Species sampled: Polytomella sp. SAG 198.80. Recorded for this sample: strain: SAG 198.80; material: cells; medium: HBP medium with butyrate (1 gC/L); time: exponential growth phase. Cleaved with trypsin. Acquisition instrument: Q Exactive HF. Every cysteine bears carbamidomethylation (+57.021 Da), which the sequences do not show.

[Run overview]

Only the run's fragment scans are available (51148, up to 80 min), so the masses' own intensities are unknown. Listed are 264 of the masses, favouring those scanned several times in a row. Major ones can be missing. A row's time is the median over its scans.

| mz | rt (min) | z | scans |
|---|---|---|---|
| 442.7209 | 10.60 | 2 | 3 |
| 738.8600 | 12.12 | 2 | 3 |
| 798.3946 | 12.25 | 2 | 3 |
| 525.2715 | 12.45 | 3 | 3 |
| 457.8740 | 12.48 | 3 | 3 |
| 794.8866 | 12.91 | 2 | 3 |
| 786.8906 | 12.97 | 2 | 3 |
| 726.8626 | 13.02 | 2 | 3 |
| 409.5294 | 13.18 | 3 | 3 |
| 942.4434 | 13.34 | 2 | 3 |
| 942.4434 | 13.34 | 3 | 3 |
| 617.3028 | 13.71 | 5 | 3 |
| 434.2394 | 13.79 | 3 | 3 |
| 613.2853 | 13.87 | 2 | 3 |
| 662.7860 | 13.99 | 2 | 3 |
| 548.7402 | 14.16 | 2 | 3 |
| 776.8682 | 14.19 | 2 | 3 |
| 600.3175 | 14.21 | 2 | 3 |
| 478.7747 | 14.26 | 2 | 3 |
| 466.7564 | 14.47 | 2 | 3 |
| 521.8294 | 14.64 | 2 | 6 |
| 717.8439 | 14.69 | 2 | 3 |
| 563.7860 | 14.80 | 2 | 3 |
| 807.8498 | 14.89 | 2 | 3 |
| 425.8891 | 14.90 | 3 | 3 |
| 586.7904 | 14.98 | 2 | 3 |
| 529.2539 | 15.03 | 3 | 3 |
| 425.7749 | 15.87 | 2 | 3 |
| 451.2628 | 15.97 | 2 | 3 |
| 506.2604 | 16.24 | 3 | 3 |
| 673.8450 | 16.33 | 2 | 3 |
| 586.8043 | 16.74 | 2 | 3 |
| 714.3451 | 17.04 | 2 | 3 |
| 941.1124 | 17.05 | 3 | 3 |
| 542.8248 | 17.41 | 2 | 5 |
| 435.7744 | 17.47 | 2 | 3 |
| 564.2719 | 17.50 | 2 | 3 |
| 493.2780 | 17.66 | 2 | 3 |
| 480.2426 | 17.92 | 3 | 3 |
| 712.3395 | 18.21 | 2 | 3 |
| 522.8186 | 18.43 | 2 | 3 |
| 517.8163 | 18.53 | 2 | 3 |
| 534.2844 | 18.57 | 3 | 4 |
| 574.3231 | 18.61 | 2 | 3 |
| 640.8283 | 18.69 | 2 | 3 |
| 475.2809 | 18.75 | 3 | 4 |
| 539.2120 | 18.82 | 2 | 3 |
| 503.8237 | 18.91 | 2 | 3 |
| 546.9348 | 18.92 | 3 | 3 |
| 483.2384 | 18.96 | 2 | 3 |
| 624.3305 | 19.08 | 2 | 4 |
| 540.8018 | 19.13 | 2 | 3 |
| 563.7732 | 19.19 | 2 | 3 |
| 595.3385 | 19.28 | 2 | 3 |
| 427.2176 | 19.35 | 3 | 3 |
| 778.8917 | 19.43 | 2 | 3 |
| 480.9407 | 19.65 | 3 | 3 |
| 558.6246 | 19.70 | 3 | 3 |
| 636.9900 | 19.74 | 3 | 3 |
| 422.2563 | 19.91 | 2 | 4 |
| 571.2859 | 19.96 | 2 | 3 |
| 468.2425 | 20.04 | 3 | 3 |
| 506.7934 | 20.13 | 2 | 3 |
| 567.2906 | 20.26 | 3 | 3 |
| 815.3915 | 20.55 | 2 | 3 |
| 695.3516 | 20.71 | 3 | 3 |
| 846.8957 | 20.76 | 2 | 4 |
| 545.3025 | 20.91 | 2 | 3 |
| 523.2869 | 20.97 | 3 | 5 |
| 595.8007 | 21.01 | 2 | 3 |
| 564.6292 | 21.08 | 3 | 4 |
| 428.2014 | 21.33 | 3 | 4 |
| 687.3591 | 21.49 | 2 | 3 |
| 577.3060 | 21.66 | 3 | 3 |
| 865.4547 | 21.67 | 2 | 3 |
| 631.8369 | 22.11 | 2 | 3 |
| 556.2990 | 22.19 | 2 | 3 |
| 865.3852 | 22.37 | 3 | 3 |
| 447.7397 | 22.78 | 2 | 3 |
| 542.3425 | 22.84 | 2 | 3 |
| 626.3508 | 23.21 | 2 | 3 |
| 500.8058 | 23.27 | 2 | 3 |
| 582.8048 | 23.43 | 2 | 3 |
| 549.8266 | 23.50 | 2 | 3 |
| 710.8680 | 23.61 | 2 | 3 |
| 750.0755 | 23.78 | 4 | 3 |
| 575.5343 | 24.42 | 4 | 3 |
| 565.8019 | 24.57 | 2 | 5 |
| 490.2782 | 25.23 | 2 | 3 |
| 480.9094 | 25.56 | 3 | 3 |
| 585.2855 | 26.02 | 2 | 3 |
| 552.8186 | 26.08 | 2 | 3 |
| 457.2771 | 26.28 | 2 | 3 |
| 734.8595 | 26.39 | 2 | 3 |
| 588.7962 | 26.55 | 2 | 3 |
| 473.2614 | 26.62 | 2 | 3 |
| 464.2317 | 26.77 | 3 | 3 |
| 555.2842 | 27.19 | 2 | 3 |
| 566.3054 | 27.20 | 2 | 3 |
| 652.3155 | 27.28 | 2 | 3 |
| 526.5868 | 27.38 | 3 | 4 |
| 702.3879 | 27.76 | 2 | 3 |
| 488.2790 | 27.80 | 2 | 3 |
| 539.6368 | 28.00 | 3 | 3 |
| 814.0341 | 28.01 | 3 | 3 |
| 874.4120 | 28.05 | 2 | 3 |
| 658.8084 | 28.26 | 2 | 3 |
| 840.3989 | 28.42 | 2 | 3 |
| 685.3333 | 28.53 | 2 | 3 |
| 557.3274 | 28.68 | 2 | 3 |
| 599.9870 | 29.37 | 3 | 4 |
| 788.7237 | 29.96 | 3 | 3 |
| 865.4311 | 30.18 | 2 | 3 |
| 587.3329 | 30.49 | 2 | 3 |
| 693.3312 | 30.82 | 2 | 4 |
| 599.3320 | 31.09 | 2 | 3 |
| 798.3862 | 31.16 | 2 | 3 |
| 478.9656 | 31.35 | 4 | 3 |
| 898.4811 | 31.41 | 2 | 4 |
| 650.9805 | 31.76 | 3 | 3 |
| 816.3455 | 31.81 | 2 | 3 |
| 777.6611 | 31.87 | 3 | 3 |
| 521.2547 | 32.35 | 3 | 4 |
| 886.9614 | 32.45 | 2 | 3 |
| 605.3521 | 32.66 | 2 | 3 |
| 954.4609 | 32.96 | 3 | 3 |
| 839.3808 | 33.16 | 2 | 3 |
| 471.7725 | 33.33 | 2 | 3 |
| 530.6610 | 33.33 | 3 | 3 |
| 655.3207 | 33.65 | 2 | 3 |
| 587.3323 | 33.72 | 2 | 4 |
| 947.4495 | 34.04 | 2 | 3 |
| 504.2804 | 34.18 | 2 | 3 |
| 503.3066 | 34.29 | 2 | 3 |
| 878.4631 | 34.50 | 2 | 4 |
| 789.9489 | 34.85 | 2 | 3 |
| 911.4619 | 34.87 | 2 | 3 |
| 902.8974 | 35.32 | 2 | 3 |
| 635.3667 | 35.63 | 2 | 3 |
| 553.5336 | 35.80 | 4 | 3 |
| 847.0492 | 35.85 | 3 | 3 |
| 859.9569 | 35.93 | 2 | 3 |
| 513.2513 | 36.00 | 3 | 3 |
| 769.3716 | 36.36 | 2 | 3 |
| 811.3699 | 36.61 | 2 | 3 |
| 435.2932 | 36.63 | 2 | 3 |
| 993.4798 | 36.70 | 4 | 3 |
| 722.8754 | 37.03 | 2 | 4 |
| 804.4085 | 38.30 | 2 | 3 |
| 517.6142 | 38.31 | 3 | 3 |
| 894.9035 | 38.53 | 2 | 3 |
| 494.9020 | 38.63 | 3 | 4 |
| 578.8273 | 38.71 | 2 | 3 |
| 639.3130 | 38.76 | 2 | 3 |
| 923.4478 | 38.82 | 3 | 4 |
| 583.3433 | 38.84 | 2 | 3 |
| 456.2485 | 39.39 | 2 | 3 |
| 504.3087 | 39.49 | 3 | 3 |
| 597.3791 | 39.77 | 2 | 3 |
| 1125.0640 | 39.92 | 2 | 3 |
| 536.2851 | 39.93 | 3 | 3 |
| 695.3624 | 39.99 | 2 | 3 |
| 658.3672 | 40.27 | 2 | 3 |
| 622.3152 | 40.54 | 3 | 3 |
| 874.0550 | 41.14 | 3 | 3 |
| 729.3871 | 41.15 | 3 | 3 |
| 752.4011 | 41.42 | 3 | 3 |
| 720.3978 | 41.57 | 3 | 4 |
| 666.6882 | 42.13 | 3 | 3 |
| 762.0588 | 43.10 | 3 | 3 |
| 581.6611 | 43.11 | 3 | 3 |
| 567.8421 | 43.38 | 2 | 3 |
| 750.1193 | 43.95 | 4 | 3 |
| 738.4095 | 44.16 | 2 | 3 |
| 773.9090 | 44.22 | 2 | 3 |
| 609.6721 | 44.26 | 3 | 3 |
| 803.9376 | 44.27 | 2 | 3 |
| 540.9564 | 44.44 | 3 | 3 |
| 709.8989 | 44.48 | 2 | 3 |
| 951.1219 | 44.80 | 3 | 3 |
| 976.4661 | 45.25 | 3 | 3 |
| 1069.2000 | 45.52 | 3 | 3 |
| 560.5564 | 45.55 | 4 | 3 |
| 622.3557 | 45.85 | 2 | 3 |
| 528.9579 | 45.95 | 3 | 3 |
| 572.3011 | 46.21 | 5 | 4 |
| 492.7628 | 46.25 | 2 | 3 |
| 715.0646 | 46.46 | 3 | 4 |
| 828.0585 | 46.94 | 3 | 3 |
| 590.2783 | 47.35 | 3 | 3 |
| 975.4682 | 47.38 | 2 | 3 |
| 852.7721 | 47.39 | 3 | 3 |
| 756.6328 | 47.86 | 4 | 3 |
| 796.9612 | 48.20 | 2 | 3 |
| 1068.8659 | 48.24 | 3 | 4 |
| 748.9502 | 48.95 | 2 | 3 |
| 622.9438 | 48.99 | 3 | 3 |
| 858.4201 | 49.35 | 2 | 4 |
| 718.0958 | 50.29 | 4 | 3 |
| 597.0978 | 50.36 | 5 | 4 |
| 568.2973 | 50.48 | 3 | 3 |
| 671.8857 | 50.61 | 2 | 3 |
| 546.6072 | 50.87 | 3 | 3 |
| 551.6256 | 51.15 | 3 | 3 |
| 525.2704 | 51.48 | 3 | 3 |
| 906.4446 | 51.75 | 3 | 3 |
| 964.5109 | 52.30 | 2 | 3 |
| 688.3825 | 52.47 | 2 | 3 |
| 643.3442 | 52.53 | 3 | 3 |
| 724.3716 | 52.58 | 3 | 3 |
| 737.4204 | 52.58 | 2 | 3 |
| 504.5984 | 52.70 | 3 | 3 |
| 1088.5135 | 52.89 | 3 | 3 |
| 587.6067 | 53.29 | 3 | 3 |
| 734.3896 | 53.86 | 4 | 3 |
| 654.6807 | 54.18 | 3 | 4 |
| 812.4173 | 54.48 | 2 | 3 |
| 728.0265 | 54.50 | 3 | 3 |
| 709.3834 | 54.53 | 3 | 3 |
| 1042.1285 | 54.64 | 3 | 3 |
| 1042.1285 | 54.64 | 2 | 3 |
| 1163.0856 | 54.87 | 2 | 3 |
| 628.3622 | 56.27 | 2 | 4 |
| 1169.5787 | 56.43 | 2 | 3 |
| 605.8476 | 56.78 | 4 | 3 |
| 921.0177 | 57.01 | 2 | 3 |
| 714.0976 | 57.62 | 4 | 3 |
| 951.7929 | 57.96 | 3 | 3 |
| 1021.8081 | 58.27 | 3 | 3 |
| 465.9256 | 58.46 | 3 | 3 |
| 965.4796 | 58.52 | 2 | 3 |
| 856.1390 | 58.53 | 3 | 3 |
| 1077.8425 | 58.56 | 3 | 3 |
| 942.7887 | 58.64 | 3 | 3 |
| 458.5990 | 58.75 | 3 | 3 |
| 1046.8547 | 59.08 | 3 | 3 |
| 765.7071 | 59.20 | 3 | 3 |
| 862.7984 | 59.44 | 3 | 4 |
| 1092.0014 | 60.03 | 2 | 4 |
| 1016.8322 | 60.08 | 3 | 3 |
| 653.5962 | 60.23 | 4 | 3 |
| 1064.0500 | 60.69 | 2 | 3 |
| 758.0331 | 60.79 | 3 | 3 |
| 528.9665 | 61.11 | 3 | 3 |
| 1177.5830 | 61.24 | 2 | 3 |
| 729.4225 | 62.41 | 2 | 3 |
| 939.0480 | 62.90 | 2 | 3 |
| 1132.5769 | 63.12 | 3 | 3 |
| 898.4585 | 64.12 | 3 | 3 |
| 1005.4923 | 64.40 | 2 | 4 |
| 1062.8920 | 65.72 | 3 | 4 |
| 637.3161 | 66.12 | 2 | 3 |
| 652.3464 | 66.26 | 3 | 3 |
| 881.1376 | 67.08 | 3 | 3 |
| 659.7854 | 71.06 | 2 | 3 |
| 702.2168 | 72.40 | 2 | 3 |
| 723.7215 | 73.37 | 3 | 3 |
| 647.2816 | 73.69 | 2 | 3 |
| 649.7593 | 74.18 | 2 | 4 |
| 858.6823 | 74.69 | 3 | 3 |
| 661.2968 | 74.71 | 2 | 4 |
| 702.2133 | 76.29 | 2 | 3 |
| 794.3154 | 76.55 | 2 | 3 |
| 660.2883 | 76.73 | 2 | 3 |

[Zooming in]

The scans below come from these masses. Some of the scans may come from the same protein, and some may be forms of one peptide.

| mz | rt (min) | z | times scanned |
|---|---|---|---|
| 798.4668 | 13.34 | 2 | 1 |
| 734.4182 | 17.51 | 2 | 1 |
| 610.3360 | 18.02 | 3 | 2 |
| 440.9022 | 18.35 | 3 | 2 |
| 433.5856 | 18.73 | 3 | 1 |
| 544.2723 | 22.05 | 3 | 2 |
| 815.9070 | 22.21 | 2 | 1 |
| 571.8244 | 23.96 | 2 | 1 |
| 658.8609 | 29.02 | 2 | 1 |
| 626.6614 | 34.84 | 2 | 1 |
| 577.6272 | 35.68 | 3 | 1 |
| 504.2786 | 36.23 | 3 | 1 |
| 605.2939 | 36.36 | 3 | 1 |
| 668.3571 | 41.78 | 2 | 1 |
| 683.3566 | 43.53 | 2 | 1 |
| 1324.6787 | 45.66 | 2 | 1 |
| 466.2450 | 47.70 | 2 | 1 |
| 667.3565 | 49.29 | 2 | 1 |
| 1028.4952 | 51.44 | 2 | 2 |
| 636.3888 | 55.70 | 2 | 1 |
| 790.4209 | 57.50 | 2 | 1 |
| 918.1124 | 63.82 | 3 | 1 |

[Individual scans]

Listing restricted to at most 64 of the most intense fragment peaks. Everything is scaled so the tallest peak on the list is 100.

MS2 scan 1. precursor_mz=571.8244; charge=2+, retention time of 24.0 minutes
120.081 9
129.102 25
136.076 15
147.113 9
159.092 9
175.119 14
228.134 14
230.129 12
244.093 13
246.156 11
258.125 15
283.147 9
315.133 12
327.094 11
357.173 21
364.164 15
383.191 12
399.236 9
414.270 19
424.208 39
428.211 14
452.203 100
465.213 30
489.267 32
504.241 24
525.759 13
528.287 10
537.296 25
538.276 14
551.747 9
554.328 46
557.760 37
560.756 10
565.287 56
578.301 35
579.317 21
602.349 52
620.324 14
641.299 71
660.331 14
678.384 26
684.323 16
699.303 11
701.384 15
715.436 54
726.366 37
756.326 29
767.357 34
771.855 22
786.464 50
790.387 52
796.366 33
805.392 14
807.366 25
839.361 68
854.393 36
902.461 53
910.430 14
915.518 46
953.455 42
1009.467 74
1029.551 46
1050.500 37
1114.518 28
Top candidate: INEALLDQVK
Confidence: 0.99
Alternatives: n/a
Annotation:
120.081 9 none
129.102 25 y1-H2O
136.076 15 none
147.113 9 y1
159.092 9 none
175.119 14 none
228.134 14 b2
230.129 12 none
244.093 13 none
246.156 11 none
258.125 15 none
283.147 9 none
315.133 12 none
327.094 11 none
357.173 21 b3
364.164 15 none
383.191 12 none
399.236 9 none
414.270 19 none
424.208 39 none
428.211 14 b4
452.203 100 none
465.213 30 none
489.267 32 y4
504.241 24 none
525.759 13 none
528.287 10 none
537.296 25 none
538.276 14 none
551.747 9 none
554.328 46 none
557.760 37 none
560.756 10 none
565.287 56 none
578.301 35 none
579.317 21 none
602.349 52 y5
620.324 14 none
641.299 71 none
660.331 14 none
678.384 26 none
684.323 16 none
699.303 11 none
701.384 15 none
715.436 54 y6
726.366 37 none
756.326 29 none
767.357 34 none
771.855 22 none
786.464 50 y7
790.387 52 none
796.366 33 none
805.392 14 none
807.366 25 none
839.361 68 none
854.393 36 none
902.461 53 none
910.430 14 none
915.518 46 y8
953.455 42 none
1009.467 74 none
1029.551 46 y9
1050.500 37 none
1114.518 28 none

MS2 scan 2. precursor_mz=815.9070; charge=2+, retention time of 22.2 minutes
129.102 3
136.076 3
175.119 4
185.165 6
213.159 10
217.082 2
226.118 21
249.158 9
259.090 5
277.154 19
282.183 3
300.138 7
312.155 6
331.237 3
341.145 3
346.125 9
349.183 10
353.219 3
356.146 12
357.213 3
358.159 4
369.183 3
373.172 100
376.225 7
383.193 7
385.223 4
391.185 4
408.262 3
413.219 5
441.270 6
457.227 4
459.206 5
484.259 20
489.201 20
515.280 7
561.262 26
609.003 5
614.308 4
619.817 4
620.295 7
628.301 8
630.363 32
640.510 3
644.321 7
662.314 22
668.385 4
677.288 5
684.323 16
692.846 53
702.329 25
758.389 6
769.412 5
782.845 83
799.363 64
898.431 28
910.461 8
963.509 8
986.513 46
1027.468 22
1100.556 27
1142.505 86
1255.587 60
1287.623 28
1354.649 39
Top candidate: IYVIDEVHTPDSSR
Confidence: 0.99
Alternatives: n/a
Annotation:
129.102 3 none
136.076 3 Y immonium
175.119 4 y1
185.165 6 none
213.159 10 none
217.082 2 none
226.118 21 none
249.158 9 a2
259.090 5 none
277.154 19 b2
282.183 3 none
300.138 7 none
312.155 6 none
331.237 3 none
341.145 3 none
346.125 9 none
349.183 10 y3
353.219 3 none
356.146 12 none
357.213 3 none
358.159 4 int. IDE
369.183 3 none
373.172 100 none
376.225 7 b3
383.193 7 none
385.223 4 none
391.185 4 y7-H2O++
408.262 3 none
413.219 5 none
441.270 6 none
457.227 4 int. VIDE
459.206 5 none
484.259 20 none
489.201 20 none
515.280 7 none
561.262 26 y5
609.003 5 none
614.308 4 none
619.817 4 none
620.295 7 none
628.301 8 y11++
630.363 32 none
640.510 3 none
644.321 7 none
662.314 22 y6
668.385 4 none
677.288 5 none
684.323 16 none
692.846 53 none
702.329 25 none
758.389 6 none
769.412 5 none
782.845 83 none
799.363 64 y7
898.431 28 y8
910.461 8 none
963.509 8 none
986.513 46 none
1027.468 22 y9
1100.556 27 none
1142.505 86 y10
1255.587 60 y11
1287.623 28 none
1354.649 39 y12

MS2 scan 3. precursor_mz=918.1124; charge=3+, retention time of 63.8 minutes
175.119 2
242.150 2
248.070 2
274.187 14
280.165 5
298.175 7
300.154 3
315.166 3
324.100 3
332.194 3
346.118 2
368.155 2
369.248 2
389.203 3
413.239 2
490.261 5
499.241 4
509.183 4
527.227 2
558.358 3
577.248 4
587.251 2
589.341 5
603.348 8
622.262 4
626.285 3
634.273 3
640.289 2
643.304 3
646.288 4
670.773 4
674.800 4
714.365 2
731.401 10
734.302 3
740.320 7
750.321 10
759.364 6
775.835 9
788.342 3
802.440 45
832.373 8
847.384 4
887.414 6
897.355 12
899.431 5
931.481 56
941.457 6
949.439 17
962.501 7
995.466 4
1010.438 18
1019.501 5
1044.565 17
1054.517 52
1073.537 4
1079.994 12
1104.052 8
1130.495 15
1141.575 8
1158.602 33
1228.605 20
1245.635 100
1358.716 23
Top candidate: SCPSLVPLPCDRFEDAFMALIQGK isolated at M+1
Confidence: 0.85
Alternatives: n/a
Annotation:
175.119 2 none
242.150 2 none
248.070 2 b2
274.187 14 none
280.165 5 none
298.175 7 none
300.154 3 none
315.166 3 y3-NH3
324.100 3 none
332.194 3 y3
346.118 2 none
368.155 2 none
369.248 2 none
389.203 3 none
413.239 2 none
490.261 5 none
499.241 4 none
509.183 4 none
527.227 2 b5-H2O
558.358 3 y5
577.248 4 none
587.251 2 none
589.341 5 none
603.348 8 none
622.262 4 none
626.285 3 b6-H2O
634.273 3 none
640.289 2 none
643.304 3 none
646.288 4 none
670.773 4 none
674.800 4 none
714.365 2 none
731.401 10 none
734.302 3 none
740.320 7 none
750.321 10 none
759.364 6 none
775.835 9 none
788.342 3 none
802.440 45 none
832.373 8 none
847.384 4 none
887.414 6 b15++
897.355 12 none
899.431 5 none
931.481 56 none
941.457 6 none
949.439 17 y16++
962.501 7 none
995.466 4 none
1010.438 18 none
1019.501 5 none
1044.565 17 none
1054.517 52 y18++
1073.537 4 none
1079.994 12 none
1104.052 8 y19++
1130.495 15 none
1141.575 8 none
1158.602 33 none
1228.605 20 none
1245.635 100 none
1358.716 23 none

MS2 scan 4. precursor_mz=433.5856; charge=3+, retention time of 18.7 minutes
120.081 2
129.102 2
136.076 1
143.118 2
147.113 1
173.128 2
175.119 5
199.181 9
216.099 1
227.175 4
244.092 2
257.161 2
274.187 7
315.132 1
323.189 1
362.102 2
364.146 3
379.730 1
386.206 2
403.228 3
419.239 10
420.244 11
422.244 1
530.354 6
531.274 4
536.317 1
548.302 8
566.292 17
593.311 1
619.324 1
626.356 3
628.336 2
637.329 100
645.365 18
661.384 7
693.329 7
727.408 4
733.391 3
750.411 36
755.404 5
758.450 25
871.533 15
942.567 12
Relative to scan 1, this peptide measures about 156.10 Da heavier. Shifted by that mass: scan 1's y4 to 645.37 (y5 here), y5 to 758.45 (y6 here), y6 to 871.53 (y7 here), y7 to 942.57 (y8 here).
Top candidate: INEALLDQVKR
Confidence: 0.95
Alternatives: n/a
Annotation:
120.081 2 none
129.102 2 none
136.076 1 none
143.118 2 none
147.113 1 none
173.128 2 none
175.119 5 y1
199.181 9 none
216.099 1 none
227.175 4 none
244.092 2 none
257.161 2 y4-NH3++
274.187 7 none
315.132 1 int. NEA
323.189 1 y5++
362.102 2 none
364.146 3 none
379.730 1 y6++
386.206 2 none
403.228 3 none
419.239 10 none
420.244 11 none
422.244 1 none
530.354 6 none
531.274 4 none
536.317 1 y9++
548.302 8 none
566.292 17 none
593.311 1 none
619.324 1 none
626.356 3 none
628.336 2 y5-NH3
637.329 100 none
645.365 18 y5
661.384 7 none
693.329 7 none
727.408 4 none
733.391 3 none
750.411 36 none
755.404 5 none
758.450 25 y6
871.533 15 y7
942.567 12 y8

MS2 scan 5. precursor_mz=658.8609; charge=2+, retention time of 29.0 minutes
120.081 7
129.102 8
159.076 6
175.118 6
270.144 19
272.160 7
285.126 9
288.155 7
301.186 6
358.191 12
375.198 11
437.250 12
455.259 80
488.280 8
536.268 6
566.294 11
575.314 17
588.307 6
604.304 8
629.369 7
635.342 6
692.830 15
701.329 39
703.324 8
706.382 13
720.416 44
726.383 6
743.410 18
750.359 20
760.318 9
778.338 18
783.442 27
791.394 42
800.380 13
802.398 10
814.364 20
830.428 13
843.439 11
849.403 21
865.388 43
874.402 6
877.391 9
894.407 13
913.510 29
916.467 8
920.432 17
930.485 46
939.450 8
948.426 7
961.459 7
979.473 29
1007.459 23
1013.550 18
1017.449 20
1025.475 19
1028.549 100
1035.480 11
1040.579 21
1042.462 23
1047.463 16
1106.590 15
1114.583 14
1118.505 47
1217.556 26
Top candidate: TSVVFSLQPGPGK
Confidence: 0.90
Alternatives: n/a
Annotation:
120.081 7 F immonium
129.102 8 y1-H2O
159.076 6 none
175.118 6 none
270.144 19 b3-H2O
272.160 7 none
285.126 9 none
288.155 7 b3
301.186 6 y3
358.191 12 none
375.198 11 none
437.250 12 none
455.259 80 y5
488.280 8 none
536.268 6 none
566.294 11 y6-NH3
575.314 17 none
588.307 6 none
604.304 8 none
629.369 7 none
635.342 6 none
692.830 15 none
701.329 39 none
703.324 8 none
706.382 13 none
720.416 44 none
726.383 6 none
743.410 18 none
750.359 20 none
760.318 9 none
778.338 18 none
783.442 27 y8
791.394 42 none
800.380 13 none
802.398 10 none
814.364 20 none
830.428 13 none
843.439 11 none
849.403 21 none
865.388 43 none
874.402 6 none
877.391 9 none
894.407 13 none
913.510 29 none
916.467 8 none
920.432 17 none
930.485 46 none
939.450 8 none
948.426 7 none
961.459 7 none
979.473 29 none
1007.459 23 none
1013.550 18 none
1017.449 20 none
1025.475 19 none
1028.549 100 none
1035.480 11 none
1040.579 21 none
1042.462 23 none
1047.463 16 none
1106.590 15 none
1114.583 14 none
1118.505 47 none
1217.556 26 none

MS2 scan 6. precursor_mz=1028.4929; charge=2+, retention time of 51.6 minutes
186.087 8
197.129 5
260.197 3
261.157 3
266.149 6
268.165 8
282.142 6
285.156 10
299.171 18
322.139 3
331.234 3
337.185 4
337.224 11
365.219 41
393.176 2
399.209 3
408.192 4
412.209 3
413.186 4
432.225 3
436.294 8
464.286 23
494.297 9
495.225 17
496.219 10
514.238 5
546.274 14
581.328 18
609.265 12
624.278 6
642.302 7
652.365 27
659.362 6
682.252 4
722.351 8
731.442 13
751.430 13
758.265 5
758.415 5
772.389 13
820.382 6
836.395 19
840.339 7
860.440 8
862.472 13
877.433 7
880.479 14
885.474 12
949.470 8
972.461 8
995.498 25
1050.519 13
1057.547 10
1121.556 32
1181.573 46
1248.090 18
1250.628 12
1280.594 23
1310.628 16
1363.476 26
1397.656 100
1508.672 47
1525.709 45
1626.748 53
Top candidate: QGLMTQSEWDEVASYALK
Confidence: 0.99
Alternatives: n/a
Annotation:
186.087 8 b2
197.129 5 none
260.197 3 y2
261.157 3 none
266.149 6 none
268.165 8 none
282.142 6 b3-NH3
285.156 10 none
299.171 18 b3
322.139 3 int. ASY
331.234 3 y3
337.185 4 none
337.224 11 none
365.219 41 none
393.176 2 int. ASYA
399.209 3 none
408.192 4 none
412.209 3 b4-H2O
413.186 4 b4-NH3
432.225 3 none
436.294 8 none
464.286 23 none
494.297 9 y4
495.225 17 none
496.219 10 none
514.238 5 b5-NH3
546.274 14 none
581.328 18 y5
609.265 12 none
624.278 6 none
642.302 7 b6-NH3
652.365 27 y6
659.362 6 none
682.252 4 none
722.351 8 none
731.442 13 none
751.430 13 y7
758.265 5 none
758.415 5 none
772.389 13 none
820.382 6 none
836.395 19 none
840.339 7 none
860.440 8 none
862.472 13 y8-H2O
877.433 7 none
880.479 14 y8
885.474 12 none
949.470 8 none
972.461 8 none
995.498 25 y9
1050.519 13 none
1057.547 10 none
1121.556 32 none
1181.573 46 y10
1248.090 18 none
1250.628 12 none
1280.594 23 none
1310.628 16 y11
1363.476 26 none
1397.656 100 y12
1508.672 47 y13-NH3
1525.709 45 y13
1626.748 53 y14

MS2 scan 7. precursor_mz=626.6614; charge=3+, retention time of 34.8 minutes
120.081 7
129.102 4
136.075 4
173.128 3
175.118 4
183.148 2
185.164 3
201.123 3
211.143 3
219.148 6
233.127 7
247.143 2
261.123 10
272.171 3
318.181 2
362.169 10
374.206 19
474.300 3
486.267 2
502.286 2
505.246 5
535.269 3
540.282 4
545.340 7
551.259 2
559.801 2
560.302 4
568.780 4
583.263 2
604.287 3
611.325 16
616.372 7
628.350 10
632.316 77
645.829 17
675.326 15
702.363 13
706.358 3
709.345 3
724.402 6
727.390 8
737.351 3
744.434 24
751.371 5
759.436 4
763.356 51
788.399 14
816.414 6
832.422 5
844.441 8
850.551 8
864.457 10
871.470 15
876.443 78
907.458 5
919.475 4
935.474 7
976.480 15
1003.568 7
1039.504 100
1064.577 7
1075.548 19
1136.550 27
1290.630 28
Top candidate: FVDLIGDDKMQAAVTVR
Confidence: 0.99
Alternatives: n/a
Annotation:
120.081 7 F immonium
129.102 4 none
136.075 4 none
173.128 3 none
175.118 4 y1
183.148 2 none
185.164 3 none
201.123 3 none
211.143 3 none
219.148 6 a2
233.127 7 none
247.143 2 b2
261.123 10 none
272.171 3 none
318.181 2 none
362.169 10 b3
374.206 19 none
474.300 3 y4
486.267 2 none
502.286 2 y9++
505.246 5 none
535.269 3 none
540.282 4 none
545.340 7 y5
551.259 2 none
559.801 2 y10++
560.302 4 none
568.780 4 none
583.263 2 none
604.287 3 none
611.325 16 none
616.372 7 y6
628.350 10 none
632.316 77 none
645.829 17 y12++
675.326 15 none
702.363 13 y13++
706.358 3 none
709.345 3 none
724.402 6 none
727.390 8 none
737.351 3 none
744.434 24 y7
751.371 5 none
759.436 4 none
763.356 51 none
788.399 14 none
816.414 6 y15++
832.422 5 none
844.441 8 none
850.551 8 none
864.457 10 none
871.470 15 none
876.443 78 none
907.458 5 none
919.475 4 none
935.474 7 none
976.480 15 none
1003.568 7 y9
1039.504 100 none
1064.577 7 none
1075.548 19 none
1136.550 27 none
1290.630 28 y12
Likely co-fragmented peptide: IPYLMPMTQR/2 at m/z 625.32, with 211.14 = b2, 374.21 = b3, 632.32 = y5, 763.36 = y6, 876.44 = y7, 1039.50 = y8, 1136.55 = y9

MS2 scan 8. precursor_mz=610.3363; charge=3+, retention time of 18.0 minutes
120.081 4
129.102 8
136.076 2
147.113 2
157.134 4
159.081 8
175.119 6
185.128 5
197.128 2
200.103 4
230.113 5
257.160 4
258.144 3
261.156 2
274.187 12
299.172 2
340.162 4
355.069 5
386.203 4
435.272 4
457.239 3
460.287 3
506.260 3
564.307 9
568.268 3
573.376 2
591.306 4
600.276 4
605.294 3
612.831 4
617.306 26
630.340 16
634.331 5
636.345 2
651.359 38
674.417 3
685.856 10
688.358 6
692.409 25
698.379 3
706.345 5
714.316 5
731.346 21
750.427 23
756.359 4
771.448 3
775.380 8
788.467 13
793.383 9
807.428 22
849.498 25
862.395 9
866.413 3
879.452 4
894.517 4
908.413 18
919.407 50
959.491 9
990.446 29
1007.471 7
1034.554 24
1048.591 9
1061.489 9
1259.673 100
Top candidate: LAAGKEPQNIDKEFLR
Confidence: 0.99
Alternatives: n/a
Annotation:
120.081 4 F immonium
129.102 8 none
136.076 2 none
147.113 2 none
157.134 4 a2
159.081 8 none
175.119 6 y1
185.128 5 b2
197.128 2 none
200.103 4 int. AAG
230.113 5 none
257.160 4 int. AGK
258.144 3 none
261.156 2 none
274.187 12 none
299.172 2 none
340.162 4 int. PQN
355.069 5 none
386.203 4 int. AGKE
435.272 4 y3
457.239 3 none
460.287 3 none
506.260 3 none
564.307 9 none
568.268 3 int. PQNID
573.376 2 none
591.306 4 none
600.276 4 none
605.294 3 none
612.831 4 none
617.306 26 none
630.340 16 y10++
634.331 5 none
636.345 2 none
651.359 38 none
674.417 3 none
685.856 10 y11-H2O++
688.358 6 none
692.409 25 y5
698.379 3 none
706.345 5 none
714.316 5 none
731.346 21 none
750.427 23 none
756.359 4 none
771.448 3 none
775.380 8 none
788.467 13 none
793.383 9 none
807.428 22 y6
849.498 25 none
862.395 9 none
866.413 3 none
879.452 4 none
894.517 4 none
908.413 18 none
919.407 50 none
959.491 9 none
990.446 29 none
1007.471 7 none
1034.554 24 y8
1048.591 9 none
1061.489 9 none
1259.673 100 y10
Likely co-fragmented peptide: SAAAGMNPMDVR/2 at m/z 610.28, with 230.11 = b3, 274.19 = y2, 617.31 = y5, 731.35 = y6, 862.40 = y7, 919.41 = y8, 990.45 = y9, 1061.49 = y10

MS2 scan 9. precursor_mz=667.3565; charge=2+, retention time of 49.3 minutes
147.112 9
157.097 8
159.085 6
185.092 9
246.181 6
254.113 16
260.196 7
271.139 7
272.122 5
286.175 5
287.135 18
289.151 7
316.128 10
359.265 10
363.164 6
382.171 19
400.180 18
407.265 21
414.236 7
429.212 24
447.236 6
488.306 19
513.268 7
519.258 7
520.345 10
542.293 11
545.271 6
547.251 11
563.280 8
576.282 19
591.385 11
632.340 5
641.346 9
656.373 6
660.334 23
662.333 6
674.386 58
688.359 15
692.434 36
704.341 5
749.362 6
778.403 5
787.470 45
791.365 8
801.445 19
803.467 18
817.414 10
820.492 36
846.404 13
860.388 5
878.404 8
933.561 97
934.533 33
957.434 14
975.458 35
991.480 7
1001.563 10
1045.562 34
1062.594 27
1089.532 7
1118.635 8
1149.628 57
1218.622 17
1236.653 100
Top candidate: PSSQFLWELVK
Confidence: 0.90
Alternatives: n/a
Annotation:
147.112 9 y1
157.097 8 a2
159.085 6 none
185.092 9 b2
246.181 6 y2
254.113 16 b3-H2O
260.196 7 none
271.139 7 none
272.122 5 b3
286.175 5 none
287.135 18 none
289.151 7 none
316.128 10 int. WE
359.265 10 y3
363.164 6 int. SQF
382.171 19 b4-H2O
400.180 18 b4
407.265 21 none
414.236 7 none
429.212 24 int. LWE
447.236 6 int. FLW
488.306 19 y4
513.268 7 none
519.258 7 a5
520.345 10 none
542.293 11 int. LWEL
545.271 6 none
547.251 11 b5
563.280 8 none
576.282 19 int. FLWE
591.385 11 none
632.340 5 a6
641.346 9 none
656.373 6 y5-H2O
660.334 23 b6
662.333 6 none
674.386 58 y5
688.359 15 none
692.434 36 none
704.341 5 none
749.362 6 none
778.403 5 none
787.470 45 y6
791.365 8 none
801.445 19 none
803.467 18 none
817.414 10 none
820.492 36 none
846.404 13 none
860.388 5 none
878.404 8 none
933.561 97 none
934.533 33 y7
957.434 14 none
975.458 35 b8
991.480 7 none
1001.563 10 none
1045.562 34 y8-NH3
1062.594 27 y8
1089.532 7 none
1118.635 8 none
1149.628 57 y9
1218.622 17 none
1236.653 100 y10

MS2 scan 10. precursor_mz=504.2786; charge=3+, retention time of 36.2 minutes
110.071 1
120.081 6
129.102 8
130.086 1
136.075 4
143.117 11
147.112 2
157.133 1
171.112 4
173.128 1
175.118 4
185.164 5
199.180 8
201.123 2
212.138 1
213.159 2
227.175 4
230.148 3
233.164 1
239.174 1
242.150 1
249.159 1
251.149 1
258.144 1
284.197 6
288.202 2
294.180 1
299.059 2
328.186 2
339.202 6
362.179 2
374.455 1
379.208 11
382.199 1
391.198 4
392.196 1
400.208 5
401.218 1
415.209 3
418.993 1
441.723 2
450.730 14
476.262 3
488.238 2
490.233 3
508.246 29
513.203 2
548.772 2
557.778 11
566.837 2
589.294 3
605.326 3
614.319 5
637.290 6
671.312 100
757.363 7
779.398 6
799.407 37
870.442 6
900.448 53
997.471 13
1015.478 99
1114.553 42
Top candidate: GLLLVDTKYEFGR
Confidence: 0.99
Alternatives: n/a
Annotation:
110.071 1 none
120.081 6 F immonium
129.102 8 none
130.086 1 none
136.075 4 Y immonium
143.117 11 a2
147.112 2 none
157.133 1 none
171.112 4 b2
173.128 1 none
175.118 4 y1
185.164 5 int. LV-CO
199.180 8 int. LL-CO
201.123 2 none
212.138 1 int. TK-H2O
213.159 2 int. LV
227.175 4 int. LL
230.148 3 int. TK
233.164 1 none
239.174 1 none
242.150 1 none
249.159 1 none
251.149 1 none
258.144 1 none
284.197 6 b3
288.202 2 none
294.180 1 none
299.059 2 none
328.186 2 int. LVD
339.202 6 none
362.179 2 y3-NH3
374.455 1 none
379.208 11 y3
382.199 1 none
391.198 4 y6-H2O++
392.196 1 none
400.208 5 y6++
401.218 1 none
415.209 3 none
418.993 1 none
441.723 2 y7-H2O++
450.730 14 y7++
476.262 3 none
488.238 2 none
490.233 3 y4-H2O
508.246 29 y4
513.203 2 none
548.772 2 y9-H2O++
557.778 11 y9++
566.837 2 none
589.294 3 none
605.326 3 none
614.319 5 y10++
637.290 6 none
671.312 100 y5
757.363 7 none
779.398 6 none
799.407 37 y6
870.442 6 none
900.448 53 y7
997.471 13 y8-H2O
1015.478 99 y8
1114.553 42 y9

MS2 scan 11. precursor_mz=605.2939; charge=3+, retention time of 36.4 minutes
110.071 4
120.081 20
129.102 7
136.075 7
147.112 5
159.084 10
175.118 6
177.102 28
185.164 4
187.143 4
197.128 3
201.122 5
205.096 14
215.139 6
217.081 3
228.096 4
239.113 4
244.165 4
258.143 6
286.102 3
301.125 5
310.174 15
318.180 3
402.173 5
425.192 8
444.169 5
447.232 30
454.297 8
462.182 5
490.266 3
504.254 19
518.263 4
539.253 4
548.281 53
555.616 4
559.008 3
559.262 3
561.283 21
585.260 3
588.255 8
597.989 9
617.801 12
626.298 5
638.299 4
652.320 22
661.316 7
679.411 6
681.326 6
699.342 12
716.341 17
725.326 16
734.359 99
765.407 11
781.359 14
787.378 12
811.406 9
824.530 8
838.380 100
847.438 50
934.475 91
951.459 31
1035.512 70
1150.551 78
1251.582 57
Top candidate: GFLTGSTDTSLWTHYK
Confidence: 0.99
Alternatives: n/a
Annotation:
110.071 4 H immonium
120.081 20 F immonium
129.102 7 y1-H2O
136.075 7 Y immonium
147.112 5 y1
159.084 10 none
175.118 6 none
177.102 28 a2
185.164 4 none
187.143 4 int. LT-CO
197.128 3 int. LT-H2O
201.122 5 int. SL
205.096 14 b2
215.139 6 int. LT
217.081 3 int. TD
228.096 4 none
239.113 4 int. TH
244.165 4 none
258.143 6 none
286.102 3 none
301.125 5 int. HY
310.174 15 y2
318.180 3 b3
402.173 5 int. THY
425.192 8 int. WTH
444.169 5 none
447.232 30 y3
454.297 8 none
462.182 5 none
490.266 3 none
504.254 19 none
518.263 4 y8++
539.253 4 none
548.281 53 y4
555.616 4 none
559.008 3 none
559.262 3 none
561.283 21 none
585.260 3 none
588.255 8 int. WTHY
597.989 9 none
617.801 12 none
626.298 5 y10++
638.299 4 none
652.320 22 none
661.316 7 none
679.411 6 none
681.326 6 none
699.342 12 none
716.341 17 y5-H2O
725.326 16 none
734.359 99 y5
765.407 11 none
781.359 14 none
787.378 12 none
811.406 9 none
824.530 8 none
838.380 100 none
847.438 50 y6
934.475 91 y7
951.459 31 none
1035.512 70 y8
1150.551 78 y9
1251.582 57 y10

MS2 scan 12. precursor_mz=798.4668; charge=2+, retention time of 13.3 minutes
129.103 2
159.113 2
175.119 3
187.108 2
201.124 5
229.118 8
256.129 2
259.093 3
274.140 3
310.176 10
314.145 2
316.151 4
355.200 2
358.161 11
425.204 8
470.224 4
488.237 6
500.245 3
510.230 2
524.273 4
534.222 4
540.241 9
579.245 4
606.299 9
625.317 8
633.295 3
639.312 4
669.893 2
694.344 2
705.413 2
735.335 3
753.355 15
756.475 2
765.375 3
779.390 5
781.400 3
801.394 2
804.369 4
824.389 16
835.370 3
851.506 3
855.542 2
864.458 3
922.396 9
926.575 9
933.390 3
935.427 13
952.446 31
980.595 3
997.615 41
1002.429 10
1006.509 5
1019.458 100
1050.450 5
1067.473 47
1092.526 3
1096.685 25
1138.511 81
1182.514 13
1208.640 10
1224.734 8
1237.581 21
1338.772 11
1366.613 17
Top candidate: SVANQVAAVRPDLKK
Confidence: 0.99
Alternatives: n/a
Annotation:
129.103 2 y1-H2O
159.113 2 a2
175.119 3 none
187.108 2 b2
201.124 5 none
229.118 8 none
256.129 2 none
259.093 3 none
274.140 3 none
310.176 10 none
314.145 2 none
316.151 4 none
355.200 2 none
358.161 11 none
425.204 8 none
470.224 4 none
488.237 6 none
500.245 3 b5
510.230 2 none
524.273 4 none
534.222 4 none
540.241 9 none
579.245 4 none
606.299 9 none
625.317 8 none
633.295 3 none
639.312 4 none
669.893 2 y12++
694.344 2 none
705.413 2 y13++
735.335 3 none
753.355 15 none
756.475 2 y6
765.375 3 none
779.390 5 none
781.400 3 none
801.394 2 none
804.369 4 none
824.389 16 none
835.370 3 none
851.506 3 none
855.542 2 y7
864.458 3 none
922.396 9 none
926.575 9 y8
933.390 3 none
935.427 13 none
952.446 31 none
980.595 3 y9-NH3
997.615 41 y9
1002.429 10 none
1006.509 5 none
1019.458 100 none
1050.450 5 none
1067.473 47 none
1092.526 3 none
1096.685 25 y10
1138.511 81 none
1182.514 13 none
1208.640 10 b12
1224.734 8 y11
1237.581 21 none
1338.772 11 y12
1366.613 17 none
Likely co-fragmented peptide: SVDNYPSNDCLGTR/2 at m/z 799.35, with 175.12 = y1, 606.30 = y5, 835.37 = y7, 1019.46 = y9, 1182.51 = y10

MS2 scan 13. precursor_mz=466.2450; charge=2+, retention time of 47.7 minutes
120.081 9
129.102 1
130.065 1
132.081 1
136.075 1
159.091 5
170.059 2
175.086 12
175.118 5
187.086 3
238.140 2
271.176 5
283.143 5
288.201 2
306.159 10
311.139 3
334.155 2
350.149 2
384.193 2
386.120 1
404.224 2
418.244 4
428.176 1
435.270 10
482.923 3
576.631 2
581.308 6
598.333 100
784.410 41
Top candidate: unidentified

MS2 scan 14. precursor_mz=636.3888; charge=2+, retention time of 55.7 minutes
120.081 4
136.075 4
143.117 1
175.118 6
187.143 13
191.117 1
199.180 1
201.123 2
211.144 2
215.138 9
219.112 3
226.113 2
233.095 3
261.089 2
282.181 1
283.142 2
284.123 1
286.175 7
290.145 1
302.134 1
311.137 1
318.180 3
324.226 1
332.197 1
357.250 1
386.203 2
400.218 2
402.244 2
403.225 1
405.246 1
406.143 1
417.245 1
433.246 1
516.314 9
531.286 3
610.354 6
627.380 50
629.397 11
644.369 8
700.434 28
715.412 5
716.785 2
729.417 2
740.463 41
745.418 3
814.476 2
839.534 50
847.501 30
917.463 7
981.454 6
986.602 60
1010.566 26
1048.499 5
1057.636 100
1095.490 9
Top candidate: TLAFVLPIIER
Confidence: 0.99
Alternatives: n/a
Annotation:
120.081 4 F immonium
136.075 4 none
143.117 1 none
175.118 6 y1
187.143 13 a2
191.117 1 int. AF-CO
199.180 1 none
201.123 2 none
211.144 2 int. LP
215.138 9 b2
219.112 3 int. AF
226.113 2 none
233.095 3 none
261.089 2 none
282.181 1 none
283.142 2 none
284.123 1 none
286.175 7 b3
290.145 1 none
302.134 1 none
311.137 1 none
318.180 3 int. AFV
324.226 1 int. LPI
332.197 1 int. LAF
357.250 1 none
386.203 2 none
400.218 2 y3-NH3
402.244 2 none
403.225 1 none
405.246 1 a4
406.143 1 none
417.245 1 y3
433.246 1 b4
516.314 9 none
531.286 3 none
610.354 6 y5-NH3
627.380 50 y5
629.397 11 none
644.369 8 none
700.434 28 none
715.412 5 none
716.785 2 none
729.417 2 none
740.463 41 y6
745.418 3 none
814.476 2 none
839.534 50 y7
847.501 30 none
917.463 7 none
981.454 6 none
986.602 60 y8
1010.566 26 none
1048.499 5 none
1057.636 100 y9
1095.490 9 none

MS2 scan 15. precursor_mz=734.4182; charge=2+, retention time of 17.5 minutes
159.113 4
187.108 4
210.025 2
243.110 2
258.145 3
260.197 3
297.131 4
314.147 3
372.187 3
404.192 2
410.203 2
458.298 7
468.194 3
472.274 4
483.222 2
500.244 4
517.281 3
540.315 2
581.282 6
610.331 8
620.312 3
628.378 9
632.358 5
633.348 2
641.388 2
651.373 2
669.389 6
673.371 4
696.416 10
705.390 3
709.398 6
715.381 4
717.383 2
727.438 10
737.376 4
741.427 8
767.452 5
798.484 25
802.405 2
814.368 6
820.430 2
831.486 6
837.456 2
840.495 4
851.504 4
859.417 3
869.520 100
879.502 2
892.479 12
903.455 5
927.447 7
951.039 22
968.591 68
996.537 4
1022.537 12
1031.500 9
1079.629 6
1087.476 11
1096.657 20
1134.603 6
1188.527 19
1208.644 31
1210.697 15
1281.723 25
Relative to scan 12, the neutral mass is about 128.10 Da lighter. Recurring here: that scan's b2, b5 and b12. Moved by the same mass: that scan's y6 to 628.38 (y5 here), y7 to 727.44 (y6 here), y8 to 798.48 (y7 here), y9 to 869.52 (y8 here), y10 to 968.59 (y9 here).
Top candidate: SVANQVAAVRPDLK
Confidence: 0.99
Alternatives: n/a
Annotation:
159.113 4 a2
187.108 4 b2
210.025 2 none
243.110 2 int. NQ
258.145 3 b3
260.197 3 y2
297.131 4 none
314.147 3 int. ANQ
372.187 3 b4
404.192 2 none
410.203 2 none
458.298 7 none
468.194 3 none
472.274 4 y4
483.222 2 b5-NH3
500.244 4 b5
517.281 3 none
540.315 2 y10-NH3++
581.282 6 none
610.331 8 none
620.312 3 none
628.378 9 y5
632.358 5 y12-H2O++
633.348 2 none
641.388 2 none
651.373 2 none
669.389 6 none
673.371 4 none
696.416 10 none
705.390 3 none
709.398 6 none
715.381 4 none
717.383 2 none
727.438 10 y6
737.376 4 none
741.427 8 none
767.452 5 none
798.484 25 y7
802.405 2 none
814.368 6 none
820.430 2 none
831.486 6 none
837.456 2 none
840.495 4 none
851.504 4 y8-H2O
859.417 3 none
869.520 100 y8
879.502 2 none
892.479 12 none
903.455 5 none
927.447 7 none
951.039 22 none
968.591 68 y9
996.537 4 none
1022.537 12 none
1031.500 9 none
1079.629 6 y10-NH3
1087.476 11 none
1096.657 20 y10
1134.603 6 none
1188.527 19 none
1208.644 31 b12
1210.697 15 y11
1281.723 25 y12

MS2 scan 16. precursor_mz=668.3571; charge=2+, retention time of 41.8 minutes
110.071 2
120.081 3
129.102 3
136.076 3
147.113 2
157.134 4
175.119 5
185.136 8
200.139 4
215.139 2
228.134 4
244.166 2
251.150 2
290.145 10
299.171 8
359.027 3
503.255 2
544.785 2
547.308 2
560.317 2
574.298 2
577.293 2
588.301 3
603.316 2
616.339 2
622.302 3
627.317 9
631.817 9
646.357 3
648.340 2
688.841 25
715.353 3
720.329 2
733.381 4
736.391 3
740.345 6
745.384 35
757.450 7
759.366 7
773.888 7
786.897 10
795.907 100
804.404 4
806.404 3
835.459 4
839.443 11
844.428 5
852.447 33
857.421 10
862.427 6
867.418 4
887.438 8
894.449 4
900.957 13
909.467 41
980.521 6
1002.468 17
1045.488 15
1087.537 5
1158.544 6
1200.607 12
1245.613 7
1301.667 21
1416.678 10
Top candidate: unknown

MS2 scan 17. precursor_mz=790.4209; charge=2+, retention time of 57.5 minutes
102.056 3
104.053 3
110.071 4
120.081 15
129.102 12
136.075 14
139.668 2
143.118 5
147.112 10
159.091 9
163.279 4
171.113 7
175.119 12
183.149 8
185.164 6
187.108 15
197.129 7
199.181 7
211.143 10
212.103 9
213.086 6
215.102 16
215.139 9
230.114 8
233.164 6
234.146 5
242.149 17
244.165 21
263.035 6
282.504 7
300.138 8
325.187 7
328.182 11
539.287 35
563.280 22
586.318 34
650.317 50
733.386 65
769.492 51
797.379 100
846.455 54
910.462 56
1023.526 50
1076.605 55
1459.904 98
Top candidate: DVIQTLLFSATM[+15.9949]PK
Confidence: 0.99
Alternatives: n/a
Annotation:
102.056 3 none
104.053 3 M immonium
110.071 4 none
120.081 15 F immonium
129.102 12 y1-H2O
136.075 14 none
139.668 2 none
143.118 5 none
147.112 10 y1
159.091 9 none
163.279 4 none
171.113 7 none
175.119 12 none
183.149 8 none
185.164 6 none
187.108 15 a2
197.129 7 none
199.181 7 none
211.143 10 none
212.103 9 none
213.086 6 none
215.102 16 b2
215.139 9 none
230.114 8 none
233.164 6 none
234.146 5 none
242.149 17 none
244.165 21 y2
263.035 6 none
282.504 7 none
300.138 8 none
325.187 7 none
328.182 11 b3
539.287 35 b5-H2O
563.280 22 y5
586.318 34 y6-CH4SO
650.317 50 y6
733.386 65 y7-CH4SO
769.492 51 none
797.379 100 y7
846.455 54 none
910.462 56 y8
1023.526 50 none
1076.605 55 none
1459.904 98 none

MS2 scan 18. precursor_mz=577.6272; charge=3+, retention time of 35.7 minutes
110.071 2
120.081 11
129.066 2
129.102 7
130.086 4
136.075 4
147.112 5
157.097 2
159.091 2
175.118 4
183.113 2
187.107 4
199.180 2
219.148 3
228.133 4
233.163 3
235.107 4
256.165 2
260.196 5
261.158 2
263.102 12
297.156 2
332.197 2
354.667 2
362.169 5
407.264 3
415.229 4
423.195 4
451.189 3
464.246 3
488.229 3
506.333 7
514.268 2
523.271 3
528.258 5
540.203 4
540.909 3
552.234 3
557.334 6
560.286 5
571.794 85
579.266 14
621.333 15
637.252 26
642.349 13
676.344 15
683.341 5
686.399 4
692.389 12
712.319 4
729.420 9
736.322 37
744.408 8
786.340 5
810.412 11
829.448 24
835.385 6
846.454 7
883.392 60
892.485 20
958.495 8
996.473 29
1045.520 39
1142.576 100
Top candidate: AGVFDVPSEHADVFIK
Confidence: 0.99
Alternatives: n/a
Annotation:
110.071 2 H immonium
120.081 11 F immonium
129.066 2 b2
129.102 7 y1-H2O
130.086 4 y1-NH3
136.075 4 none
147.112 5 y1
157.097 2 int. GV
159.091 2 none
175.118 4 none
183.113 2 none
187.107 4 none
199.180 2 none
219.148 3 none
228.133 4 b3
233.163 3 int. FI-CO
235.107 4 int. FD-CO
256.165 2 none
260.196 5 y2
261.158 2 int. FI
263.102 12 int. FD
297.156 2 none
332.197 2 none
354.667 2 none
362.169 5 int. VFD
407.264 3 y3
415.229 4 y7++
423.195 4 int. HADV
451.189 3 int. PSEH
464.246 3 none
488.229 3 none
506.333 7 y4
514.268 2 y9-H2O++
523.271 3 y9++
528.258 5 none
540.203 4 none
540.909 3 none
552.234 3 none
557.334 6 none
560.286 5 none
571.794 85 y10++
579.266 14 none
621.333 15 y11++
637.252 26 int. PSEHAD
642.349 13 none
676.344 15 none
683.341 5 none
686.399 4 none
692.389 12 y6
712.319 4 none
729.420 9 none
736.322 37 none
744.408 8 none
786.340 5 none
810.412 11 none
829.448 24 y7
835.385 6 none
846.454 7 none
883.392 60 none
892.485 20 none
958.495 8 y8
996.473 29 none
1045.520 39 y9
1142.576 100 y10

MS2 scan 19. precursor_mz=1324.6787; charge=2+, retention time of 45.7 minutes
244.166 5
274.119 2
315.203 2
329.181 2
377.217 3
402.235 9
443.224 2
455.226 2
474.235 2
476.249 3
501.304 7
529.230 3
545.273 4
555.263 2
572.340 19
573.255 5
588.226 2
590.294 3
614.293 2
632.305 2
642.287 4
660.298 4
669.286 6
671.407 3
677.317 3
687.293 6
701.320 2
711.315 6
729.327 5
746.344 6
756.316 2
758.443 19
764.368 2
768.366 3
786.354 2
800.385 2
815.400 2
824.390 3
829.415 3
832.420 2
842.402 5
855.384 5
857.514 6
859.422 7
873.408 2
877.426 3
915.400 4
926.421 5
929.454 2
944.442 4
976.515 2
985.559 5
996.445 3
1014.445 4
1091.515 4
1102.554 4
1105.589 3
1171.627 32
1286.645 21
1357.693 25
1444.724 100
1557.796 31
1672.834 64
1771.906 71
Top candidate: FSGLANSSIVDISADGEQVSVAVSAPK
Confidence: 0.99
Alternatives: n/a
Annotation:
244.166 5 y2
274.119 2 b3-H2O
315.203 2 y3
329.181 2 int. SGLA
377.217 3 none
402.235 9 y4
443.224 2 none
455.226 2 none
474.235 2 none
476.249 3 b5
501.304 7 y5
529.230 3 none
545.273 4 none
555.263 2 none
572.340 19 y6
573.255 5 none
588.226 2 none
590.294 3 b6
614.293 2 none
632.305 2 none
642.287 4 none
660.298 4 b7-NH3
669.286 6 none
671.407 3 y7
677.317 3 b7
687.293 6 none
701.320 2 none
711.315 6 none
729.327 5 none
746.344 6 b8-H2O
756.316 2 none
758.443 19 y8
764.368 2 b8
768.366 3 none
786.354 2 none
800.385 2 none
815.400 2 none
824.390 3 none
829.415 3 none
832.420 2 none
842.402 5 none
855.384 5 none
857.514 6 y9
859.422 7 b9-H2O
873.408 2 none
877.426 3 b9
915.400 4 none
926.421 5 none
929.454 2 none
944.442 4 none
976.515 2 b10
985.559 5 y10
996.445 3 none
1014.445 4 none
1091.515 4 none
1102.554 4 none
1105.589 3 none
1171.627 32 y12
1286.645 21 y13
1357.693 25 y14
1444.724 100 y15
1557.796 31 y16
1672.834 64 y17
1771.906 71 y18

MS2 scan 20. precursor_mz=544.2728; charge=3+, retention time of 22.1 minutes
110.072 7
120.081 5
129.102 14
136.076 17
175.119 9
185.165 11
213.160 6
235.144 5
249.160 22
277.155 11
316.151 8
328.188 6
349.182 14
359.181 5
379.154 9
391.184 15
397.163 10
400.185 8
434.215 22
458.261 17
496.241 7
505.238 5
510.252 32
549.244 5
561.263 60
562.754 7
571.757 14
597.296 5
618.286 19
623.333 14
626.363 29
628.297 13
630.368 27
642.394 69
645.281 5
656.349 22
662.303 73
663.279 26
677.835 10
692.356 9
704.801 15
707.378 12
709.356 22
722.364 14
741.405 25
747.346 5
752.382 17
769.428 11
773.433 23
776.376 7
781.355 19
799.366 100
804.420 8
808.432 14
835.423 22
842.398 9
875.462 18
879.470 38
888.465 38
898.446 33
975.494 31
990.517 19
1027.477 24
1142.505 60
The same neutral mass as scan 2, at another charge and at about the same time. Shared peaks include scan 2's y3, y5, y6, y7, y8, y9, y10 and y11++.
Top candidate: IYVIDEVHTPDSSR
Confidence: 0.99
Alternatives: n/a
Annotation:
110.072 7 H immonium
120.081 5 none
129.102 14 none
136.076 17 Y immonium
175.119 9 y1
185.165 11 int. VI-CO
213.160 6 int. VI
235.144 5 none
249.160 22 a2
277.155 11 b2
316.151 8 none
328.188 6 int. VID
349.182 14 y3
359.181 5 none
379.154 9 none
391.184 15 y7-H2O++
397.163 10 none
400.185 8 y7++
434.215 22 none
458.261 17 none
496.241 7 none
505.238 5 y9-H2O++
510.252 32 none
549.244 5 none
561.263 60 y5
562.754 7 y10-H2O++
571.757 14 y10++
597.296 5 none
618.286 19 none
623.333 14 none
626.363 29 none
628.297 13 y11++
630.368 27 none
642.394 69 none
645.281 5 y6-NH3
656.349 22 none
662.303 73 y6
663.279 26 none
677.835 10 y12++
692.356 9 none
704.801 15 none
707.378 12 none
709.356 22 none
722.364 14 none
741.405 25 none
747.346 5 none
752.382 17 none
769.428 11 none
773.433 23 none
776.376 7 none
781.355 19 y7-H2O
799.366 100 y7
804.420 8 none
808.432 14 none
835.423 22 none
842.398 9 none
875.462 18 none
879.470 38 none
888.465 38 none
898.446 33 y8
975.494 31 none
990.517 19 none
1027.477 24 y9
1142.505 60 y10
Likely co-fragmented peptide: LSDMPVAISR/2 at m/z 544.79, with 316.15 = b3, 642.39 = y6, 773.43 = y7, 888.47 = y8, 975.49 = y9

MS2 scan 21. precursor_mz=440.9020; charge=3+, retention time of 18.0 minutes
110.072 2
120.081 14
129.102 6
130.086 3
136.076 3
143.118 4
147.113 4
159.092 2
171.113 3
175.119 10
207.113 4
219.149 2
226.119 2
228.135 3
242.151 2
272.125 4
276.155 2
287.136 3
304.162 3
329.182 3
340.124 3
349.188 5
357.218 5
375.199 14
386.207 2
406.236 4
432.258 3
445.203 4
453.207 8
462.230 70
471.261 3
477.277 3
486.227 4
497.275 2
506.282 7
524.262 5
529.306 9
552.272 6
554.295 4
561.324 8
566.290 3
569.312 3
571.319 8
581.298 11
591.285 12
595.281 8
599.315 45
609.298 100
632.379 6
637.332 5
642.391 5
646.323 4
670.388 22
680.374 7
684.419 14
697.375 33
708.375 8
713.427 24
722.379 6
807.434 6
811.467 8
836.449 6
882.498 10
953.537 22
Top candidate: KNLN[+0.9840]GAIFSAER
Confidence: 0.70
Alternatives: KN[+0.9840]LNGAIFSAER 0.25
The fragments leave the site open.
Annotation under the best match:
110.072 2 none
120.081 14 F immonium
129.102 6 none
130.086 3 none
136.076 3 none
143.118 4 none
147.113 4 none
159.092 2 none
171.113 3 none
175.119 10 y1
207.113 4 none
219.149 2 none
226.119 2 b2-NH3
228.135 3 int. NL
242.151 2 int. GAI
272.125 4 none
276.155 2 none
287.136 3 y2-NH3
304.162 3 y2
329.182 3 none
340.124 3 none
349.188 5 none
357.218 5 none
375.199 14 y3
386.207 2 none
406.236 4 none
432.258 3 none
445.203 4 y4-NH3
453.207 8 none
462.230 70 y4
471.261 3 b4
477.277 3 none
486.227 4 none
497.275 2 none
506.282 7 none
524.262 5 none
529.306 9 none
552.272 6 none
554.295 4 none
561.324 8 none
566.290 3 none
569.312 3 none
571.319 8 a6
581.298 11 b6-H2O
591.285 12 y5-H2O
595.281 8 none
599.315 45 b6
609.298 100 y5
632.379 6 none
637.332 5 none
642.391 5 none
646.323 4 none
670.388 22 none
680.374 7 none
684.419 14 none
697.375 33 none
708.375 8 none
713.427 24 none
722.379 6 y6
807.434 6 none
811.467 8 none
836.449 6 none
882.498 10 none
953.537 22 none

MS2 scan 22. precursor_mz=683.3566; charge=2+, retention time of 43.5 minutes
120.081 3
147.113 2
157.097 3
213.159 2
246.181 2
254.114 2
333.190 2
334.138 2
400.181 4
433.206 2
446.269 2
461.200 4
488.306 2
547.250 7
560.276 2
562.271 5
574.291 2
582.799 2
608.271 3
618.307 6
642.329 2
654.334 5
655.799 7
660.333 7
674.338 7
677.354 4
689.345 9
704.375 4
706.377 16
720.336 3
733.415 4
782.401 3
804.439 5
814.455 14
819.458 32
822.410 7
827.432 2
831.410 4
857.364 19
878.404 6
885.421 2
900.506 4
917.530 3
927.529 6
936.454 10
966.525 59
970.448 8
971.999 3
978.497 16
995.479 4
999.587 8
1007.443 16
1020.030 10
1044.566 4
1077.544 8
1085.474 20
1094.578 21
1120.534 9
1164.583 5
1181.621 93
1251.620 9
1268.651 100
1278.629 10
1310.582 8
Relative to scan 9, this peptide measures about 32.00 Da heavier. The peaks in common include scan 9's b4, b5, b6, y1, y2 and y4. Shifted by that mass: scan 9's b8 to 1007.44, y5 to 706.38, y6 to 819.46, y7 to 966.53, y8 to 1094.58.
Top candidate: PSSQFLW[+31.9898]ELVK
Confidence: 0.90
Alternatives: n/a
Annotation:
120.081 3 F immonium
147.113 2 y1
157.097 3 a2
213.159 2 int. LV
246.181 2 y2
254.114 2 b3-H2O
333.190 2 none
334.138 2 none
400.181 4 b4
433.206 2 none
446.269 2 none
461.200 4 int. LW[+31.9898]E
488.306 2 y4
547.250 7 b5
560.276 2 none
562.271 5 none
574.291 2 none
582.799 2 y9-NH3++
608.271 3 int. FLW[+31.9898]E
618.307 6 none
642.329 2 b6-H2O
654.334 5 none
655.799 7 none
660.333 7 b6
674.338 7 none
677.354 4 none
689.345 9 y5-NH3
704.375 4 none
706.377 16 y5
720.336 3 none
733.415 4 none
782.401 3 none
804.439 5 none
814.455 14 none
819.458 32 y6
822.410 7 none
827.432 2 none
831.410 4 none
857.364 19 none
878.404 6 b7
885.421 2 none
900.506 4 none
917.530 3 none
927.529 6 none
936.454 10 none
966.525 59 y7
970.448 8 none
971.999 3 none
978.497 16 none
995.479 4 none
999.587 8 none
1007.443 16 b8
1020.030 10 none
1044.566 4 none
1077.544 8 none
1085.474 20 none
1094.578 21 y8
1120.534 9 b9
1164.583 5 y9-NH3
1181.621 93 y9
1251.620 9 y10-NH3
1268.651 100 y10
1278.629 10 none
1310.582 8 none

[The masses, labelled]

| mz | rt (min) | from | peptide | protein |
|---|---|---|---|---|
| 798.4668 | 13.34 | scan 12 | SVANQVAAVRPDLKK | Ribosomal eL28/Mak16 domain-containing protein (A0A7S0UR37) |
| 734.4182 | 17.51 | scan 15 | SVANQVAAVRPDLK | Ribosomal eL28/Mak16 domain-containing protein (A0A7S0UR37) |
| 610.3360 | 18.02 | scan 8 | LAAGKEPQNIDKEFLR | Phosphoribosylaminoimidazole-succinocarboxamide synthase, chloroplastic (A0A7S0UT39) |
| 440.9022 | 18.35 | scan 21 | KNLN[+0.9840]GAIFSAER (site uncertain) | Ribosomal eL28/Mak16 domain-containing protein (A0A7S0UR37) |
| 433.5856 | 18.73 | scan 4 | INEALLDQVKR | RNA helicase (A0A7S0UVH6) |
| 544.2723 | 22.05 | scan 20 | IYVIDEVHTPDSSR | Phosphoribosylaminoimidazole-succinocarboxamide synthase, chloroplastic (A0A7S0UT39) |
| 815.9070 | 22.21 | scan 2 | IYVIDEVHTPDSSR | Phosphoribosylaminoimidazole-succinocarboxamide synthase, chloroplastic (A0A7S0UT39) |
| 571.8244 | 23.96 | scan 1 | INEALLDQVK | RNA helicase (A0A7S0UVH6) |
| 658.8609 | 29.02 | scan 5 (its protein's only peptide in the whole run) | TSVVFSLQPGPGK | Prephenate dehydratase domain-containing protein (A0A7S0UU47) (rests on one peptide) |
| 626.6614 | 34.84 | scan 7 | FVDLIGDDKMQAAVTVR | RNA helicase (A0A7S0UVH6) |
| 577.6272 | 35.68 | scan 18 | AGVFDVPSEHADVFIK | RNA helicase (A0A7S0UVH6) |
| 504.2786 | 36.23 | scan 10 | GLLLVDTKYEFGR | Phosphoribosylaminoimidazole-succinocarboxamide synthase, chloroplastic (A0A7S0UT39) |
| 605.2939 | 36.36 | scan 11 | GFLTGSTDTSLWTHYK | Phosphoribosylaminoimidazole-succinocarboxamide synthase, chloroplastic (A0A7S0UT39) |
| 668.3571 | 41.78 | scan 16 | unknown | - |
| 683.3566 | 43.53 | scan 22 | PSSQFLW[+31.9898]ELVK | Ribosomal eL28/Mak16 domain-containing protein (A0A7S0UR37) |
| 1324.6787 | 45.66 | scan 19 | FSGLANSSIVDISADGEQVSVAVSAPK | Ribosomal eL28/Mak16 domain-containing protein (A0A7S0UR37) |
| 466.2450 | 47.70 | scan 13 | unknown | - |
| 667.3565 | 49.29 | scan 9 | PSSQFLWELVK | Ribosomal eL28/Mak16 domain-containing protein (A0A7S0UR37) |
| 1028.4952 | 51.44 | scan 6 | QGLMTQSEWDEVASYALK | Phosphoribosylaminoimidazole-succinocarboxamide synthase, chloroplastic (A0A7S0UT39) |
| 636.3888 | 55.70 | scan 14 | TLAFVLPIIER | RNA helicase (A0A7S0UVH6) |
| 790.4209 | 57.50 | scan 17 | DVIQTLLFSATM[+15.9949]PK | RNA helicase (A0A7S0UVH6) |
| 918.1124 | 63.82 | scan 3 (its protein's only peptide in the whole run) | SCPSLVPLPCDRFEDAFMALIQGK isolated at M+1 | Prephenate dehydratase domain-containing protein (A0A7S0UU47) (rests on one peptide) |

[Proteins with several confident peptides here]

- Scans 1, 4, 7, 14, 17 and 18: 6 peptides of RNA helicase (PPAR00522_LOCUS5932, A0A7S0UVH6, Polytomella parva). These scans cover residues 144-154, 279-292, 308-324, 580-590 and 599-614 of its 647 residues.
- Scans 2, 6, 8, 10, 11 and 20: 5 peptides of Phosphoribosylaminoimidazole-succinocarboxamide synthase, chloroplastic (PPAR00522_LOCUS7630, A0A7S0UT39, Polytomella parva). These scans cover residues 154-169, 216-233, 246-258, 264-277 and 288-303 of its 372 residues.
- Scans 3 and 5: 2 peptides of Prephenate dehydratase domain-containing protein (PPAR00522_LOCUS5723, A0A7S0UU47, Polytomella parva). These scans cover residues 125-148 and 298-310 of its 427 residues.
- Scans 9, 12, 15, 19, 21 and 22: 5 peptides of Ribosomal eL28/Mak16 domain-containing protein (PPAR00522_LOCUS1073, A0A7S0UR37, Polytomella parva). These scans cover residues 2-12, 20-31, 42-68 and 92-106 of its 128 residues.